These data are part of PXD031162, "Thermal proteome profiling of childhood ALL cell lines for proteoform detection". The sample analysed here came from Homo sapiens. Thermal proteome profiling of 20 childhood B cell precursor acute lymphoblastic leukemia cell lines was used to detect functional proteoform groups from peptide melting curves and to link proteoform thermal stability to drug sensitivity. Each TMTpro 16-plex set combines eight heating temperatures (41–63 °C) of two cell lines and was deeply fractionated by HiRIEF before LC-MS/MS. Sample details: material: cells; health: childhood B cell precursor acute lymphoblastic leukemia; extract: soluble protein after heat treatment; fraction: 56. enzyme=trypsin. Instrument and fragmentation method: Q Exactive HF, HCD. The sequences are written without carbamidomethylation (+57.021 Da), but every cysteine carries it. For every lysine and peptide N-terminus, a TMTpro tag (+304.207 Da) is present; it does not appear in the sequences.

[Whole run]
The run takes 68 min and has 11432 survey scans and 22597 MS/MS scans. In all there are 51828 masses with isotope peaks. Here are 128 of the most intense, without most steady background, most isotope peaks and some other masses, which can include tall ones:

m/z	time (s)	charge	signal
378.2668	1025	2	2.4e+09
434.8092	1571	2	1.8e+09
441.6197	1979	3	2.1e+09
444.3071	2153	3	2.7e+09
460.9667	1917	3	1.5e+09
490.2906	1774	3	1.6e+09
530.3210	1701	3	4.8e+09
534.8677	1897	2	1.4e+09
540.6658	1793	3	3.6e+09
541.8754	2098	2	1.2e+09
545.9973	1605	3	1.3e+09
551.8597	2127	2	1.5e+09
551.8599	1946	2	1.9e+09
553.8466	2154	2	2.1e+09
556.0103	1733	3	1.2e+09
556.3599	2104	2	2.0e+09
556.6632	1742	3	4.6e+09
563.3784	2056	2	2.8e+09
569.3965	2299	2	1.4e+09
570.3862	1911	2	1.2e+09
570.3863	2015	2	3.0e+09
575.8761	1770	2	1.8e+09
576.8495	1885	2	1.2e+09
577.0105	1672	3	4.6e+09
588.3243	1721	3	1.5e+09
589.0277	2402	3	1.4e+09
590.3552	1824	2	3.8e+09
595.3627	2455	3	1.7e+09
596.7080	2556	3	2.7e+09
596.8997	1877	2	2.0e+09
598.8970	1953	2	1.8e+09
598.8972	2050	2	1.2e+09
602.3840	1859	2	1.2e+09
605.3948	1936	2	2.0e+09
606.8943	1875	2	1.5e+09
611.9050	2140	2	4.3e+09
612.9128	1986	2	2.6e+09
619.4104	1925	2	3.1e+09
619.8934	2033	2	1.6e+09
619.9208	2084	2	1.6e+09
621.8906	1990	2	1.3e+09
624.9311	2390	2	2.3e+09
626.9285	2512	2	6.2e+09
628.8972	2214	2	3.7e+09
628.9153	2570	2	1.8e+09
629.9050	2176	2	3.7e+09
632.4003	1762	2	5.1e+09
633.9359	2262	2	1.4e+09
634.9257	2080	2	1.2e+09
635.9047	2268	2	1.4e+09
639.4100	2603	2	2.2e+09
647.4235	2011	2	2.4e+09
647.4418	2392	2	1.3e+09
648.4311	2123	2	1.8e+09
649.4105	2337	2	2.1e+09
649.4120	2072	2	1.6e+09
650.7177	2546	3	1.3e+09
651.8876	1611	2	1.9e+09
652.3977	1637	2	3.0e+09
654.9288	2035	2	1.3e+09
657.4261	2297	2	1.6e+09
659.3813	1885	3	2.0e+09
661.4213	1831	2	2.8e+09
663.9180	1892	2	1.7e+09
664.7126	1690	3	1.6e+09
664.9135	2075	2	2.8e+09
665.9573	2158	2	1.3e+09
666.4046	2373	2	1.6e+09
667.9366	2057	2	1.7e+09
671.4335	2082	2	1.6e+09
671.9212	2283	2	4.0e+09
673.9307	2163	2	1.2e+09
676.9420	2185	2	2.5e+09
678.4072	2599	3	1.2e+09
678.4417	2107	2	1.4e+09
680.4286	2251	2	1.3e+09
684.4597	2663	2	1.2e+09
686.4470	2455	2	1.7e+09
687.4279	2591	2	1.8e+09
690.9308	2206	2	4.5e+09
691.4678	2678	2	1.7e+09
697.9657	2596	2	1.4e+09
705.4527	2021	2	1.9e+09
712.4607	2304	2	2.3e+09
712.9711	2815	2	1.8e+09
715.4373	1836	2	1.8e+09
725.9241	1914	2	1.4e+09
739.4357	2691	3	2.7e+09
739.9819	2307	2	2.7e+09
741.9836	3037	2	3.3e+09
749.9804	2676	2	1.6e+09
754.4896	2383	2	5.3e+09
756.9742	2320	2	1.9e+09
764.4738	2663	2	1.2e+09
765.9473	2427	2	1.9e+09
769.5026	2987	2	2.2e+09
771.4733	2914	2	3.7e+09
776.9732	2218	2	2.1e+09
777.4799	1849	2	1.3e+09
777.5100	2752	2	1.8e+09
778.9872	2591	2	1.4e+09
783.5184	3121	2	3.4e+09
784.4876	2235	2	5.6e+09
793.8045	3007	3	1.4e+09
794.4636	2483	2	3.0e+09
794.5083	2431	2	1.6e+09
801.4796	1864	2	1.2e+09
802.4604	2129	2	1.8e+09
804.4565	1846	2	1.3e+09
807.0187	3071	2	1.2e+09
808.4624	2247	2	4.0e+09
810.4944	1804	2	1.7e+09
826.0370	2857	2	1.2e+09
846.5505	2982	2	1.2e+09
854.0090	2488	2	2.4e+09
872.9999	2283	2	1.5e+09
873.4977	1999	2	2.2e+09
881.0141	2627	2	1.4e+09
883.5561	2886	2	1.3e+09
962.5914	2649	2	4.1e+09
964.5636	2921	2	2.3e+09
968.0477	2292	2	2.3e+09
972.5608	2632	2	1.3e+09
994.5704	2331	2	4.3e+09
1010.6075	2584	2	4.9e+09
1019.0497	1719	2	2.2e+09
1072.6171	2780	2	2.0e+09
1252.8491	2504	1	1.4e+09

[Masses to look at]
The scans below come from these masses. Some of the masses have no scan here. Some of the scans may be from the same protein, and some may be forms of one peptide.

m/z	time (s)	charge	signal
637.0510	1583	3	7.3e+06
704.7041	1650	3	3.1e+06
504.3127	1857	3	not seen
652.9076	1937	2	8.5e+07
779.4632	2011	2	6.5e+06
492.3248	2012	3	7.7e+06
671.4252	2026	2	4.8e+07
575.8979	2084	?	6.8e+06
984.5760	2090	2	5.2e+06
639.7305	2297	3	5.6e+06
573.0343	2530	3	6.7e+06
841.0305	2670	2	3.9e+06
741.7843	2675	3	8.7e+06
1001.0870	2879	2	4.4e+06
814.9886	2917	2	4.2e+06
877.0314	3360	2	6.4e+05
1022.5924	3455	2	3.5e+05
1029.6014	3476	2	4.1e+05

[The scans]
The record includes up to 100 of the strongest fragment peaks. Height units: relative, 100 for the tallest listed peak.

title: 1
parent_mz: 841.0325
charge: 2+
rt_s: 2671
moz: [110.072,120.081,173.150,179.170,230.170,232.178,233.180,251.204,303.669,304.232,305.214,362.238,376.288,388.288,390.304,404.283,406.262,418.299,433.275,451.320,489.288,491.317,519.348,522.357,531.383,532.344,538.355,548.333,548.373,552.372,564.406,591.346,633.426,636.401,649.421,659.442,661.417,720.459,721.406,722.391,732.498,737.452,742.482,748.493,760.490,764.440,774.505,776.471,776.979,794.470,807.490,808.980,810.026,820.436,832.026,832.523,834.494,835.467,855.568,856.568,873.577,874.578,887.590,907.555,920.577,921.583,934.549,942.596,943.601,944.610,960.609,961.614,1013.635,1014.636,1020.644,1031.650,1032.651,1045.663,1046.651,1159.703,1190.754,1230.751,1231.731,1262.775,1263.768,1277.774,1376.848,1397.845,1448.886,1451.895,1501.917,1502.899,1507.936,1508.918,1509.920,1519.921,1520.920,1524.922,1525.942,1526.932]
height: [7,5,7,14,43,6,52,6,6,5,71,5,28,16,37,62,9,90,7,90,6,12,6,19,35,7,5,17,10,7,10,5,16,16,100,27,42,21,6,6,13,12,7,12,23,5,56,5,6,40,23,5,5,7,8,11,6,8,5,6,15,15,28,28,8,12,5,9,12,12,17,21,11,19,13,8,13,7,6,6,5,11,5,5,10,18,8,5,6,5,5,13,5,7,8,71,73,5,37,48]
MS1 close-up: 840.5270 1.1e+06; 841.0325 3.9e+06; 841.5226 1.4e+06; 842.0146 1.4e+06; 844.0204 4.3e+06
Proposed peptide: VSGLLLGTNAK (very strong, 99%)
Assigned peaks:
y1 451.320
y2 522.357
y3 636.401
y4 737.452
y5 794.470
y6 907.555
y7 1020.644
y9 1190.754
y10 1277.774
b1 404.283
b2 491.317
b3 548.333
b4 661.417
b5 774.505
b6 887.590
b7 944.610
b8 1045.663
b9 1159.703
b10 1230.751
a1 376.288
a4 633.426
p-H2O++ 832.026
p-NH3++ 832.523
whole tag 305.214

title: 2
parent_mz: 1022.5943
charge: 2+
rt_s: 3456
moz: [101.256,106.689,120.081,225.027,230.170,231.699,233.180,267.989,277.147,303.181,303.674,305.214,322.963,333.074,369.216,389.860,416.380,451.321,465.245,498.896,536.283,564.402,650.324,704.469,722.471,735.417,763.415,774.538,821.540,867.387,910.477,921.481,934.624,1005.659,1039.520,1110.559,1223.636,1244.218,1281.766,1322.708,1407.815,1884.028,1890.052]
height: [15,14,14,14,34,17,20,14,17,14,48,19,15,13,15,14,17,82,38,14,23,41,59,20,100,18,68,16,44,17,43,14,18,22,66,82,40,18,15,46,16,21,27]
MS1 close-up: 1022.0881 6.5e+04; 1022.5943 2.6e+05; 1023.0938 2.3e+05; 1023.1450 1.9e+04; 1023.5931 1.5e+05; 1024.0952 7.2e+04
Proposed peptide: CANLFEALVGTLK (very strong, 99%)
Assigned peaks:
y1 451.321
y2 564.402
y4 722.471
y5 821.540
y6 934.624
y7 1005.659
y9 1281.766
b1 465.245
b2 536.283
b3 650.324
b4 763.415
b5 910.477
b6 1039.520
b7 1110.559
b8 1223.636
b9 1322.708
y4-H2O 704.469
a4 735.417
imm. F 120.081
whole tag 305.214

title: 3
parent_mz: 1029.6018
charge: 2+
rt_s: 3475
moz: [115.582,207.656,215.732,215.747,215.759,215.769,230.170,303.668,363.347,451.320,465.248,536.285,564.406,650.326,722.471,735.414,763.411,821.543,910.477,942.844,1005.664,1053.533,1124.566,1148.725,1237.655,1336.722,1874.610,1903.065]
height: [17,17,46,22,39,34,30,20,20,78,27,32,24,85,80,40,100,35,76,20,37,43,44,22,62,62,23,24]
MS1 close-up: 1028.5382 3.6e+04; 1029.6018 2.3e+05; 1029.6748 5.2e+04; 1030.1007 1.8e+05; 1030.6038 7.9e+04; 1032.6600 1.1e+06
Relative to scan 2, the neutral mass is about 14.01 Da heavier. Recurring here: scan 2's b3, b4, b5, y1, y2, y4, y5 and y7. Shifted by that mass: scan 2's b6 to 1053.533, b7 to 1124.566, b8 to 1237.655, b9 to 1336.722.
Proposed peptide: CANLFE(me)ALVGTLK (strong, 90%)
Assigned peaks:
y1 451.320
y2 564.406
y4 722.471
y5 821.543
y7 1005.664
y8 1148.725
b1 465.248
b2 536.285
b3 650.326
b4 763.411
b5 910.477
b6 1053.533
b7 1124.566
b8 1237.655
b9 1336.722
a4 735.414

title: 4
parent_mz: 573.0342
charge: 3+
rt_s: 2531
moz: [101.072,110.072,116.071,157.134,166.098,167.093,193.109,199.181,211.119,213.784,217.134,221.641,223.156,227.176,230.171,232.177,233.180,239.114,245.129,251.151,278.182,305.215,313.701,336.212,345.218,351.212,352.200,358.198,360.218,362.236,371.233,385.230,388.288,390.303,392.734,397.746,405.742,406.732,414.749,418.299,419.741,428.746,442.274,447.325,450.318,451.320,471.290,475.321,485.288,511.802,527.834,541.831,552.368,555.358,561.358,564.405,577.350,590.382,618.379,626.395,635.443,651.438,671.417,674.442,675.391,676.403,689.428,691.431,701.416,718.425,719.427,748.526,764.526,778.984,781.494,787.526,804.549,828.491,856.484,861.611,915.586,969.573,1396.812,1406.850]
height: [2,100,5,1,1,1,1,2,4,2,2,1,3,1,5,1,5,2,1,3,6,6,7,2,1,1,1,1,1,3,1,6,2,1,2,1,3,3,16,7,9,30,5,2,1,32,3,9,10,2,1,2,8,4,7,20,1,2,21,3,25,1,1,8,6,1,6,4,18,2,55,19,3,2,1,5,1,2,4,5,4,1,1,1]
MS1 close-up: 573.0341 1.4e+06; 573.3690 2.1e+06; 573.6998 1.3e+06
Proposed peptide: GLE(me)THLIALK (strong, 90%)
Assigned peaks:
y1 451.320
y2 564.405
y3 635.443
y4 748.526
y5 861.611
b1 362.236
b2 475.321
b3 618.379
b4 719.427
b5 856.484
b5++ 428.746
b6 969.573
b6++ 485.288
b7++ 541.831
b8++ 577.350
b4-H2O 701.416
b5-H2O++ 419.741
a2 447.325
a3 590.382
a4 691.431
a5 828.491
internal LI-CO 199.181
internal TH-CO 211.119
internal HL-CO 223.156
internal LI 227.176
internal TH 239.114
internal HL 251.151
internal THL 352.200
internal LE(me)T 358.198
imm. H 110.072
whole tag 305.215

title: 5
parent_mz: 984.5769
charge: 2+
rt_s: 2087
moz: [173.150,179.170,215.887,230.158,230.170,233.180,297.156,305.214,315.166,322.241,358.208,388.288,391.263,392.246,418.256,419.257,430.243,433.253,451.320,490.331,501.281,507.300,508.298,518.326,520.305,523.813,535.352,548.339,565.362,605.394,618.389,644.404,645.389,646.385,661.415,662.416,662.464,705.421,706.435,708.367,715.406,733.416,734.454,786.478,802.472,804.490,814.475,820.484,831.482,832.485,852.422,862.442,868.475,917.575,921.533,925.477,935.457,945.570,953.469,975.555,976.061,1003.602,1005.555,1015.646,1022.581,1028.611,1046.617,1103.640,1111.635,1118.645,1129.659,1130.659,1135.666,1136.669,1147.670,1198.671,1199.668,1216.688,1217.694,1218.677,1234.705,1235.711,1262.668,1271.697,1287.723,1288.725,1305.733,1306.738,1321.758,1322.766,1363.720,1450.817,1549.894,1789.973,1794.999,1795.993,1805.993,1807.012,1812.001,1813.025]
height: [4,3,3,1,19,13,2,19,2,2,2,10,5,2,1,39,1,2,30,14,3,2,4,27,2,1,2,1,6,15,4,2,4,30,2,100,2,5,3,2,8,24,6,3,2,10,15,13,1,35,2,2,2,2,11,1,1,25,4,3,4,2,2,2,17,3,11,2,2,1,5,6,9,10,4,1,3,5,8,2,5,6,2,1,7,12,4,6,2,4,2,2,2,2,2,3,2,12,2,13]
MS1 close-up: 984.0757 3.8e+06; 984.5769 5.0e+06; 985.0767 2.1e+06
Proposed peptide: NVQSVITTSAPNK isolated at M+1 (very strong, 99%)
Assigned peaks:
y1 451.320
y2 565.362
y3 662.416
y5 820.484
y6 921.533
y7 1022.581
y8 1135.666
y10 1321.758
b1 419.257
b2 518.326
b3 646.385
b4 733.416
b5 832.485
b6 945.570
b7 1046.617
b8 1147.670
b9 1234.705
b10 1305.733
y2-NH3 548.339
y3-H2O 644.404
y3-NH3 645.389
y5-H2O 802.472
y7-NH3 1005.555
y8-NH3 1118.645
b4-H2O 715.406
b5-H2O 814.475
b7-H2O 1028.611
b8-H2O 1129.659
b9-H2O 1216.688
b10-H2O 1287.723
a1 391.263
a2 490.331
a3 618.389
a4 705.421
a5 804.490
a6 917.575
p-NH3++ 975.555
internal VQS-H2O 297.156
internal VQS 315.166
whole tag 305.214
p-NH3++ isotope 976.061
b8-H2O isotope 1130.659
y8 isotope 1136.669
b9-H2O isotope 1217.694
b9 isotope 1235.711
b10-H2O isotope 1288.725
b10 isotope 1306.738
y10 isotope 1322.766

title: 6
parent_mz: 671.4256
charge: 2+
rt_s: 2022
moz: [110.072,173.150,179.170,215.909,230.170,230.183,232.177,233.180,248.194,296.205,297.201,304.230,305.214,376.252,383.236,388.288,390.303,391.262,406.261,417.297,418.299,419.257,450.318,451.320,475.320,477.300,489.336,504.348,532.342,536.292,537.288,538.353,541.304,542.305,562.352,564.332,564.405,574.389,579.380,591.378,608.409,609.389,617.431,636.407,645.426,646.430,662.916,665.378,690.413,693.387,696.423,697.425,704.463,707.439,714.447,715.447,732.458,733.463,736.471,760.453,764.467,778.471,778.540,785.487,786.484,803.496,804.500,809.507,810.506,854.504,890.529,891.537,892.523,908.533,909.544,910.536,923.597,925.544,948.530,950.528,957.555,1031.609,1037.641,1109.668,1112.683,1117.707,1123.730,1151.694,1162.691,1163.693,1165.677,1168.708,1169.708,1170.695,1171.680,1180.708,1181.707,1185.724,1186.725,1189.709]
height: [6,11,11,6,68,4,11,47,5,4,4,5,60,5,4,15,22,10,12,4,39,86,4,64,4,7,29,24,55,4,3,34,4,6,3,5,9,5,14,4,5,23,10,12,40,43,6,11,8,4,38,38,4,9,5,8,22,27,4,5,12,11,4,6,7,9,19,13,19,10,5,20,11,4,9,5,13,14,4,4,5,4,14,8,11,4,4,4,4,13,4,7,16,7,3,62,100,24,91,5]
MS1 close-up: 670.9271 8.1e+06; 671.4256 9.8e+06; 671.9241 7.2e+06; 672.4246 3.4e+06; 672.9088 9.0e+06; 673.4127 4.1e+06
Proposed peptide: unidentified

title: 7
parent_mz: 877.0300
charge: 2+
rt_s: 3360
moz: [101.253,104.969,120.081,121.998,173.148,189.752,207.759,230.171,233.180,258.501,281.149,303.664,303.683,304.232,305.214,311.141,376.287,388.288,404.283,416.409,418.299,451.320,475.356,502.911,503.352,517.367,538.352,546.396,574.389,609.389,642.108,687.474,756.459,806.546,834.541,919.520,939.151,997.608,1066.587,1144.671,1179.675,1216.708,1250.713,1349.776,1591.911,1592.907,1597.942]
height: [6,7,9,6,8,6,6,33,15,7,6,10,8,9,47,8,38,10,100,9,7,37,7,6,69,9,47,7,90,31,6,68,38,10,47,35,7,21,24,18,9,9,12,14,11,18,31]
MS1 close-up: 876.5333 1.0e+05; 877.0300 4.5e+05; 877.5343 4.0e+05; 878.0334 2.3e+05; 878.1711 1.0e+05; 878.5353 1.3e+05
Proposed peptide: VVALFYFASK (very strong, 99%)
Assigned peaks:
y1 451.320
y2 538.352
y3 609.389
y4 756.459
y5 919.520
y6 1066.587
y7 1179.675
y8 1250.713
y9 1349.776
b1 404.283
b2 503.352
b3 574.389
b4 687.474
b5 834.541
b6 997.608
b7 1144.671
a1 376.287
a2 475.356
a3 546.396
a5 806.546
internal FY 311.141
imm. F 120.081
whole tag 305.214

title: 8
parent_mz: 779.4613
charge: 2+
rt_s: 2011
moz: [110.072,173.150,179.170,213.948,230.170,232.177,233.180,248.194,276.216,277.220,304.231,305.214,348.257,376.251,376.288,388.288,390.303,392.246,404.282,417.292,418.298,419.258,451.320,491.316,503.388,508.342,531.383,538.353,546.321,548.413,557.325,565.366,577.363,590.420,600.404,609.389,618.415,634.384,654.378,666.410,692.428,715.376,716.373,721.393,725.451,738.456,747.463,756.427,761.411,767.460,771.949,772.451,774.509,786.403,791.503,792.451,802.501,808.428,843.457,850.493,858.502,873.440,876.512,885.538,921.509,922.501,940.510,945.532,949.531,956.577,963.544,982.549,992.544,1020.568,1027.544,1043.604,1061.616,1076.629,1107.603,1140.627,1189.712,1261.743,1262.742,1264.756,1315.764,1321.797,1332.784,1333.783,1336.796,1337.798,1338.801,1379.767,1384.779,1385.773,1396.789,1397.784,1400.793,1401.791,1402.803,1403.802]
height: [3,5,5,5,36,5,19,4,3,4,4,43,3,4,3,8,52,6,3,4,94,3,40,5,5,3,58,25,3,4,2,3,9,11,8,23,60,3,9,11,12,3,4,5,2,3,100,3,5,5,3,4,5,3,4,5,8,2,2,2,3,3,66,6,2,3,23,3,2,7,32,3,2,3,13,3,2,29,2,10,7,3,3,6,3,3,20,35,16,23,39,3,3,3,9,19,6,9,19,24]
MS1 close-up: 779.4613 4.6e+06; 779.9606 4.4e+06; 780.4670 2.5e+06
Proposed peptide: ILSPSM(ox)ASK (very strong, 99%)
Assigned peaks:
y1 451.320
y2 538.353
y3 609.389
y4 756.427
y5 843.457
y6 940.510
y7 1027.544
y8 1140.627
b1 418.298
b2 531.383
b3 618.415
b5 802.501
b6 949.531
b7 1020.568
b8 1107.603
y4-CH4SO 692.428
y6-CH4SO 876.512
y6-H2O 922.501
y7-CH4SO 963.544
y8-CH4SO 1076.629
b3-H2O 600.404
b6-CH4SO 885.538
b7-CH4SO 956.577
b8-CH4SO 1043.604
a1 390.303
a2 503.388
a3 590.420
a5 774.509
p-CH4SO++ 747.463
whole tag 305.214

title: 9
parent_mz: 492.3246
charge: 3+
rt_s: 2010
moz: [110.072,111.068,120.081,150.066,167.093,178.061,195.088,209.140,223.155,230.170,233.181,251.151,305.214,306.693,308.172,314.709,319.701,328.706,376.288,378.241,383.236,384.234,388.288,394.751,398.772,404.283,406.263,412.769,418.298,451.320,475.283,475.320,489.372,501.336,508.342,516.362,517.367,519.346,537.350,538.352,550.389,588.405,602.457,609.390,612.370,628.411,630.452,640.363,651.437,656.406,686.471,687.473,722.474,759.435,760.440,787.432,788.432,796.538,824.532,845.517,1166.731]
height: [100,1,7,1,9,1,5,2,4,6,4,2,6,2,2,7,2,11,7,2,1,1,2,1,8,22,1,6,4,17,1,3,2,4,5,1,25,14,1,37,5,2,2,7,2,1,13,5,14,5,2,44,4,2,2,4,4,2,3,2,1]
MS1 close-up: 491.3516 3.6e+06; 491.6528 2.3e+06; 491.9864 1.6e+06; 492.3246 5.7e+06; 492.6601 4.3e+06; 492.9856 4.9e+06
Proposed peptide: VLIGHISK (very strong, 99%)
Assigned peaks:
y1 451.320
y2 538.352
y3 651.437
y4++ 394.751
y5 845.517
b1 404.283
b2 517.367
b3 630.452
b4 687.473
b5 824.532
b5++ 412.769
a1 376.288
a2 489.372
a3 602.457
a5 796.538
internal GH-CO 167.093
internal GH 195.088
internal HI-CO 223.155
internal HI 251.151
internal IGH 308.172
imm. H 110.072
whole tag 305.214

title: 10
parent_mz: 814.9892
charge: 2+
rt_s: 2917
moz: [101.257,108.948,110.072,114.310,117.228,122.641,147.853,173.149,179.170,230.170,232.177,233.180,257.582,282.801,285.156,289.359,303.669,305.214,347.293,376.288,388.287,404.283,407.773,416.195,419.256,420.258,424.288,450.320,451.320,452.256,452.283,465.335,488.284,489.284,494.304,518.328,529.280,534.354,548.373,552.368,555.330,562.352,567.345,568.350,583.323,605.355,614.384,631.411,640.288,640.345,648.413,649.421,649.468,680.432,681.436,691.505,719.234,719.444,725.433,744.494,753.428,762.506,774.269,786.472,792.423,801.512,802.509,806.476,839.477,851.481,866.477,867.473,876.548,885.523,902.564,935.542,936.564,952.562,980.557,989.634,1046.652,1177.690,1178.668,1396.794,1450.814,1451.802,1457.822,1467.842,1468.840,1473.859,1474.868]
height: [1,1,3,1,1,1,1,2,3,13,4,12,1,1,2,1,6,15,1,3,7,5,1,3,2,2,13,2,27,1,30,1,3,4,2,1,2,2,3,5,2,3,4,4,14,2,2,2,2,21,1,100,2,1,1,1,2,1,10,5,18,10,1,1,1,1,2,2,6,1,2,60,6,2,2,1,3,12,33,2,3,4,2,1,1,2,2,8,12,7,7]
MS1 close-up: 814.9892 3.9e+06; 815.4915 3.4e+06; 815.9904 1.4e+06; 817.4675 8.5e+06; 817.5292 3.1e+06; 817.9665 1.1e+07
Proposed peptide: FMGINIPTK (very strong, 99%)
Assigned peaks:
y1 451.320
y2 552.368
y3 649.421
y4 762.506
y5 876.548
y6 989.634
y7 1046.652
y8 1177.690
b1 452.283
b2 583.323
b3 640.345
b4 753.428
b5 867.473
b6 980.557
b8 1178.668
y2-H2O 534.354
y3-H2O 631.411
y4-H2O 744.494
a1 424.288
a2 555.330
a4 725.433
a5 839.477
a6 952.562
p-NH3++ 806.476
internal GIN 285.156
internal MGIN 416.195
whole tag 305.214

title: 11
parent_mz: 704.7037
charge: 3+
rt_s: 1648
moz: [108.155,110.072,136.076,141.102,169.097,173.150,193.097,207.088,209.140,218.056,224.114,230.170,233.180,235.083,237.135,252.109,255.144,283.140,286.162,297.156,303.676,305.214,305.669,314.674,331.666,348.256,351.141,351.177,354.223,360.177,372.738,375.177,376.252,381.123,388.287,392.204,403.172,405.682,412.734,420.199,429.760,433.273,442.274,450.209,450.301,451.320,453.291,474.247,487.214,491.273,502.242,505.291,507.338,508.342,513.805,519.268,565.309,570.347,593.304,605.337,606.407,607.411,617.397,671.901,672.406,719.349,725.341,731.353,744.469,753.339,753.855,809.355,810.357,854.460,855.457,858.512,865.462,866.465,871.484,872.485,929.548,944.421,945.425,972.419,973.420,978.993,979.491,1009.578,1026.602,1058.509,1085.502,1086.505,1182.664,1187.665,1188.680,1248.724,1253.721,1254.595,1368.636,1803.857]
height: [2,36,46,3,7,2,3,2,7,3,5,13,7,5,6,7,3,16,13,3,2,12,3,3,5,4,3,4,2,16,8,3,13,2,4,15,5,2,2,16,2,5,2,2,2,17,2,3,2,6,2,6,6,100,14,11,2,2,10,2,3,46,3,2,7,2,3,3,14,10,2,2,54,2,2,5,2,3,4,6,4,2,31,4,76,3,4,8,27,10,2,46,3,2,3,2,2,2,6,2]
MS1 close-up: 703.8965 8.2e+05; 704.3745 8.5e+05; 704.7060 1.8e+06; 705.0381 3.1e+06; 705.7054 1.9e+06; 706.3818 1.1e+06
Proposed peptide: AGCCGYIPANHVGK (very strong, 99%)
Assigned peaks:
y1 451.320
y2 508.342
y3 607.411
y4 744.469
y4++ 372.738
y5 858.512
y5++ 429.760
y6 929.548
y7 1026.602
y7++ 513.805
y8++ 570.347
b1 376.252
b2 433.273
b3 593.304
b4 753.339
b5 810.357
b6 973.420
b7 1086.505
b9 1254.595
b10 1368.636
y7-NH3 1009.578
y7-NH3++ 505.291
a1 348.256
a3 565.309
a4 725.341
a6 945.425
a7 1058.509
internal PA-CO 141.102
internal PA 169.097
internal HV-CO 209.140
internal NH-CO 224.114
internal HV 237.135
internal NH 252.109
internal PAN 283.140
internal NHV 351.177
internal CGY 381.123
internal PANH 420.199
internal PANHV 519.268
imm. H 110.072
imm. Y 136.076
whole tag 305.214

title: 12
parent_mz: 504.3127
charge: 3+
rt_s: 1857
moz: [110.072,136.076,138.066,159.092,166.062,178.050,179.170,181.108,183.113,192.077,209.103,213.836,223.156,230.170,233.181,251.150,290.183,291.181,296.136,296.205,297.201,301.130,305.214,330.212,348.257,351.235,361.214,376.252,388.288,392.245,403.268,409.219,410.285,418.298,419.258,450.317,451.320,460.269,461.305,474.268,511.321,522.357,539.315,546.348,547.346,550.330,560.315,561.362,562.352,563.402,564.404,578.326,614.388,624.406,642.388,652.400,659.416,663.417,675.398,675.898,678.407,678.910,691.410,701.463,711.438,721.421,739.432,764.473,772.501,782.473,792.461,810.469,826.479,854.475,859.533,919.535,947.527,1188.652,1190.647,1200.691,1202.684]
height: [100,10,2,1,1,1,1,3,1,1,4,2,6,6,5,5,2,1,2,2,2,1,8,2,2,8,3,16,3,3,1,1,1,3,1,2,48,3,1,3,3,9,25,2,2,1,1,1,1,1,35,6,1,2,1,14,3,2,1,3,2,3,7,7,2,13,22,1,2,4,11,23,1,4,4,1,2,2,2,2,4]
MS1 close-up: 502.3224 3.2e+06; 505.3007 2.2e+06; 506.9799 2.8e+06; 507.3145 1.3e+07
Proposed peptide: AYLSAHLK (very strong, 99%)
Assigned peaks:
y1 451.320
y2 564.404
y3 701.463
y3++ 351.235
y4 772.501
y5 859.533
b1 376.252
b2 539.315
b3 652.400
b4 739.432
b5 810.469
b6 947.527
b6++ 474.268
b4-H2O 721.421
b5-H2O 792.461
a1 348.257
a2 511.321
a3 624.406
a4 711.438
a5 782.473
a6 919.535
internal AH-CO 181.108
internal AH 209.103
internal HL-CO 223.156
internal HL 251.150
internal SAH 296.136
internal LSAH 409.219
imm. H 110.072
imm. Y 136.076
whole tag 305.214

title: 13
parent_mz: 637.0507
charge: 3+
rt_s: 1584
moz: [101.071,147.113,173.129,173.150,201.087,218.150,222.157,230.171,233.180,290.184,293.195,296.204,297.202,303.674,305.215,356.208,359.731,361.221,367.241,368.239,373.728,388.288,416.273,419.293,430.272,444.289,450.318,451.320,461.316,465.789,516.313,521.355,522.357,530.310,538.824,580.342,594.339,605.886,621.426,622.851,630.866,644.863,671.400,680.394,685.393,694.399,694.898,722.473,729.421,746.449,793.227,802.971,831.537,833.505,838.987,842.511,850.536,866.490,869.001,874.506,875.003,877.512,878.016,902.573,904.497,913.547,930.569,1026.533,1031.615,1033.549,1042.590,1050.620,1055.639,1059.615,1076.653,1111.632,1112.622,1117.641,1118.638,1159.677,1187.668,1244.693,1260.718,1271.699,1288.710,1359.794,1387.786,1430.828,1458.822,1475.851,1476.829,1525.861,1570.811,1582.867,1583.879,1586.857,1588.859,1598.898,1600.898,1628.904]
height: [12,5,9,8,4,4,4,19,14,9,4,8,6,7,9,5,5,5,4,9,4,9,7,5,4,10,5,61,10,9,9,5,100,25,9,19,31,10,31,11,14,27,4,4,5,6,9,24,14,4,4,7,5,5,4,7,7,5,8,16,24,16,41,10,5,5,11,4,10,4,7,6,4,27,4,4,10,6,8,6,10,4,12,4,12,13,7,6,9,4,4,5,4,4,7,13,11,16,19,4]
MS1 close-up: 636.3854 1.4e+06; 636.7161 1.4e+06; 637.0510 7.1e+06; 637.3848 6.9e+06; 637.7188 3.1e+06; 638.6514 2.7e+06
Proposed peptide: RPSTIAEQTVAK (very strong, 99%)
Assigned peaks:
y1 451.320
y2 522.357
y3 621.426
y4 722.473
y5 850.536
y7 1050.620
b1 461.316
b4 746.449
b4++ 373.728
b5++ 430.272
b6 930.569
b6++ 465.789
b7 1059.615
b7++ 530.310
b8 1187.668
b8++ 594.339
b9 1288.710
b9++ 644.863
b10 1387.786
b10++ 694.399
b11 1458.822
y5-NH3 833.505
y11-H2O 1430.828
b4-NH3 729.421
b5-NH3 842.511
b6-NH3 913.547
b7-NH3 1042.590
b9-NH3 1271.699
b10-H2O++ 685.393
a6 902.573
a7 1031.615
a8 1159.677
a9 1260.718
a10 1359.794
internal AE 201.087
imm. Q 101.071
whole tag 305.215
b10++ isotope 694.898

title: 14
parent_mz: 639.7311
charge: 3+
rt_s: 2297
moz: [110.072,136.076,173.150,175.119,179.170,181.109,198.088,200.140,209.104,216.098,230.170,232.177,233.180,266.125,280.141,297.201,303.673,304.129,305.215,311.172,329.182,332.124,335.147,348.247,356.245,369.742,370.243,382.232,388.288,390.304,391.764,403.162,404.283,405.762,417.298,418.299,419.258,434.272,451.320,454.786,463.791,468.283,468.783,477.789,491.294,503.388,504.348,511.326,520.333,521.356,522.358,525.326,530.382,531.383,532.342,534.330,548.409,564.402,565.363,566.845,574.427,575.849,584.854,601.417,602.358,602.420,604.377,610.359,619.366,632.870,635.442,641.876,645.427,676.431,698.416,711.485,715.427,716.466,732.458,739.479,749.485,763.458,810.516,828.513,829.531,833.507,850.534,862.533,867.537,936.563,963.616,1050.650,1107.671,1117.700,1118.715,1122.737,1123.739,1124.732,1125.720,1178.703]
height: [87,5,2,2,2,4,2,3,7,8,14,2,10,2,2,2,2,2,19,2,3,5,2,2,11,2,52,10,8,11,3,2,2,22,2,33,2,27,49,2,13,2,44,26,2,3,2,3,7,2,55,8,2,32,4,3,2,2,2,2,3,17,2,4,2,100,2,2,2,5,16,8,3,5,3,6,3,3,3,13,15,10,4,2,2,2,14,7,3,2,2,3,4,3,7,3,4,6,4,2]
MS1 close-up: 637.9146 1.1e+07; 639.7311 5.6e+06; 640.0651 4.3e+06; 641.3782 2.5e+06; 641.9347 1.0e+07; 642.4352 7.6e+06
Proposed peptide: LIAHAGSLTNLAK (very strong, 99%)
Assigned peaks:
y1 451.320
y2 522.358
y3 635.442
y4 749.485
y5 850.534
y6 963.616
y7 1050.650
y8 1107.671
y9 1178.703
b1 418.299
b2 531.383
b3 602.420
b4 739.479
b4++ 370.243
b5 810.516
b5++ 405.762
b6 867.537
b6++ 434.272
b7++ 477.789
b8++ 534.330
b9++ 584.854
b10++ 641.876
b11++ 698.416
y2-H2O 504.348
y4-NH3 732.458
y5-NH3 833.507
b7-H2O 936.563
b7-H2O++ 468.783
b8-H2O++ 525.326
b9-H2O++ 575.849
b10-H2O++ 632.870
a1 390.304
a2 503.388
a3 574.427
a4 711.485
internal AH-CO 181.109
internal TN-H2O 198.088
internal AH 209.104
internal TN 216.098
internal HAG 266.125
internal AHA 280.141
internal LTN-H2O 311.172
internal LTN 329.182
imm. H 110.072
whole tag 305.215

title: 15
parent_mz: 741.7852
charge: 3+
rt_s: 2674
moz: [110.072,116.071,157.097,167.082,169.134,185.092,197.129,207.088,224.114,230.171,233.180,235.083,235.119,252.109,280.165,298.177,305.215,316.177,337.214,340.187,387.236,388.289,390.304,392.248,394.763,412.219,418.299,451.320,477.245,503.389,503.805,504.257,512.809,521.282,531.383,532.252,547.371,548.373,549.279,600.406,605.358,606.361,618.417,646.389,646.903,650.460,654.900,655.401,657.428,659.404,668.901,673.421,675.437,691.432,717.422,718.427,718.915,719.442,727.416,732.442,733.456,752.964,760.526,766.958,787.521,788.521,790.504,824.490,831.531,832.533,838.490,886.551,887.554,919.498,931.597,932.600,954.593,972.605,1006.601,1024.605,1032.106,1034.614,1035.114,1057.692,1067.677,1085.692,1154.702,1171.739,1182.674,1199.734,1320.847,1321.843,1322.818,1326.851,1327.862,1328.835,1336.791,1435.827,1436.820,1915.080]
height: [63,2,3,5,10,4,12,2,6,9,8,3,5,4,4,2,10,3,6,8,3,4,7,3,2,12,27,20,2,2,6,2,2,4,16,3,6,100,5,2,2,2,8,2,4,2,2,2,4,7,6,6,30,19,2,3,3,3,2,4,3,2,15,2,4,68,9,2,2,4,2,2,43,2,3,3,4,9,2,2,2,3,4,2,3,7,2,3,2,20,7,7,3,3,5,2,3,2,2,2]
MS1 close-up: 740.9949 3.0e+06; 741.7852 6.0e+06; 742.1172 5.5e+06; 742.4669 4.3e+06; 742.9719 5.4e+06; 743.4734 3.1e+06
Proposed peptide: LISGLPSLNHPVE(me)PK (strong, 90%)
Assigned peaks:
y1 451.320
y2 548.373
y3 691.432
y4 790.504
y5 887.554
y6 1024.605
y6++ 512.809
y10 1435.827
b1 418.299
b2 531.383
b3 618.417
b4 675.437
b5 788.521
b7 972.605
b8 1085.692
b9 1199.734
b10 1336.791
b10++ 668.901
b11++ 717.422
b12++ 766.958
b13++ 838.490
y3-H2O 673.421
y3-H2O++ 337.214
y4-NH3++ 387.236
y6-H2O 1006.601
y6-H2O++ 503.805
b3-H2O 600.406
b4-H2O 657.428
b7-H2O 954.593
b8-H2O 1067.677
a1 390.304
a2 503.389
a5 760.526
a8 1057.692
a9 1171.739
internal PS-CO 157.097
internal PS-H2O 167.082
internal PV-CO 169.134
internal PS 185.092
internal PV 197.129
internal NH-CO 224.114
internal HP 235.119
internal NH 252.109
internal LPS-H2O 280.165
internal LPS 298.177
internal PVE(me) 340.187
internal PSLN 412.219
internal HPVE(me) 477.245
internal PSLNH 549.279
imm. H 110.072
whole tag 305.215
y10 isotope 1436.820

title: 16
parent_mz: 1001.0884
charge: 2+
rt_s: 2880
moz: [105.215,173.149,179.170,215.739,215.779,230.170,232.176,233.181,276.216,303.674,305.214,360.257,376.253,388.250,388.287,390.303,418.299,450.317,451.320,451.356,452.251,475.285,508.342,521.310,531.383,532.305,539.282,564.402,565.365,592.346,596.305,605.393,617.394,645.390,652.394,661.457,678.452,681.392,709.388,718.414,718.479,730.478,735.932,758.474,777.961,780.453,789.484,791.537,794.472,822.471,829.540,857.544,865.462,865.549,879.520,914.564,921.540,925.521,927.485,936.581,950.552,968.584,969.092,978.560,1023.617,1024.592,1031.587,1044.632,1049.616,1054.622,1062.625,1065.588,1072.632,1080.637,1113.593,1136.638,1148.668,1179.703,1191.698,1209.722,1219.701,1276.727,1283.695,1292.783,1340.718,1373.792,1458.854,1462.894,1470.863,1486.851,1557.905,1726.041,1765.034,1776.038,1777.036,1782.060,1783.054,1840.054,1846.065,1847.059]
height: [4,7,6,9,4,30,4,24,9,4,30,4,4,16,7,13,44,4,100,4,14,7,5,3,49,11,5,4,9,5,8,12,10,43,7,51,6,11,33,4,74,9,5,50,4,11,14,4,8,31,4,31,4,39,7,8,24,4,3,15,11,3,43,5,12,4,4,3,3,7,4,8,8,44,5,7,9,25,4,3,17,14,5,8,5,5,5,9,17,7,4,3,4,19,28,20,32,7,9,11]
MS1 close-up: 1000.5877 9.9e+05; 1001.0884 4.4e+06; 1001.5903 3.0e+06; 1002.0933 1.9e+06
Proposed peptide: M(ox)SGLIVGSAFGPIK (very strong, 99%)
Assigned peaks:
y1 451.320
y2 564.402
y3 661.457
y4 718.479
y5 865.549
y6 936.581
y7 1023.617
y8 1080.637
y9 1179.703
y10 1292.783
y12 1462.894
b1 452.251
b2 539.282
b3 596.305
b4 709.388
b5 822.471
b6 921.540
b7 978.560
b8 1065.588
b9 1136.638
b10 1283.695
b11 1340.718
y8-H2O 1062.625
y8-NH3++ 532.305
b2-CH4SO 475.285
b4-CH4SO 645.390
b5-CH4SO 758.474
b6-CH4SO 857.544
b7-CH4SO 914.564
b9-CH4SO 1072.632
b10-CH4SO 1219.701
b11-CH4SO 1276.727
b13-CH4SO 1486.851
a4 681.392
a5 794.472
p-CH4SO++ 969.092
whole tag 305.214
Likely interfering peptide: LLPPGAVVAVGASGGK [z=2] - y2 508.342, b2 531.383, y3 565.365, y4 652.394, y6 780.453, y7 879.520, y8 950.552, y14 1470.863

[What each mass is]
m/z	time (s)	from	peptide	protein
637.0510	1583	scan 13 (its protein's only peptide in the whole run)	RPSTIAEQTVAK	SIK2 (rests on one peptide)
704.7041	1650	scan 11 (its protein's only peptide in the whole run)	AGCCGYIPANHVGK	PRMT2 (rests on one peptide)
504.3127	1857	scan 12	AYLSAHLK	INTS2
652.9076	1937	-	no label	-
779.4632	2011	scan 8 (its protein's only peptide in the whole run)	ILSPSM(ox)ASK	TACC3 (rests on one peptide)
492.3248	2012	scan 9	VLIGHISK	GTF3C4
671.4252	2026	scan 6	no label	-
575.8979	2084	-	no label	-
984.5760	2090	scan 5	NVQSVITTSAPNK isolated at M+1	INTS2
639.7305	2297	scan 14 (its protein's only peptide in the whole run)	LIAHAGSLTNLAK	NOP56 (rests on one peptide)
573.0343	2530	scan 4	GLE(me)THLIALK	NAA25
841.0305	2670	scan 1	VSGLLLGTNAK	INTS2
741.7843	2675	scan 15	LISGLPSLNHPVE(me)PK	NAA25
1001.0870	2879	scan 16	M(ox)SGLIVGSAFGPIK	GTF3C4
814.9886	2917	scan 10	FMGINIPTK	PPAT
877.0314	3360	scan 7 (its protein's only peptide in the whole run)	VVALFYFASK	BAX (rests on one peptide)
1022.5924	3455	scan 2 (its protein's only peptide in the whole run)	CANLFEALVGTLK	ABRACL (rests on one peptide)
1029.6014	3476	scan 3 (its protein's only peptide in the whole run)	CANLFE(me)ALVGTLK	ABRACL (rests on one peptide)

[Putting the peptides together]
- Scans 1, 5 and 12: 3 peptides of Integrator complex subunit 2 (INTS2, Q9H0H0). These scans cover residues 302-312, 890-897 and 965-977 of its 1204 residues.
- Scans 4 and 15: 2 peptides of N-alpha-acetyltransferase 25, NatB auxiliary subunit (NAA25, Q14CX7). These scans cover residues 696-710 and 910-919 of its 972 residues.
- Scans 9 and 16: 2 peptides of General transcription factor 3C polypeptide 4 (GTF3C4, Q9UKN8). These scans cover residues 328-341 and 729-736 of its 822 residues.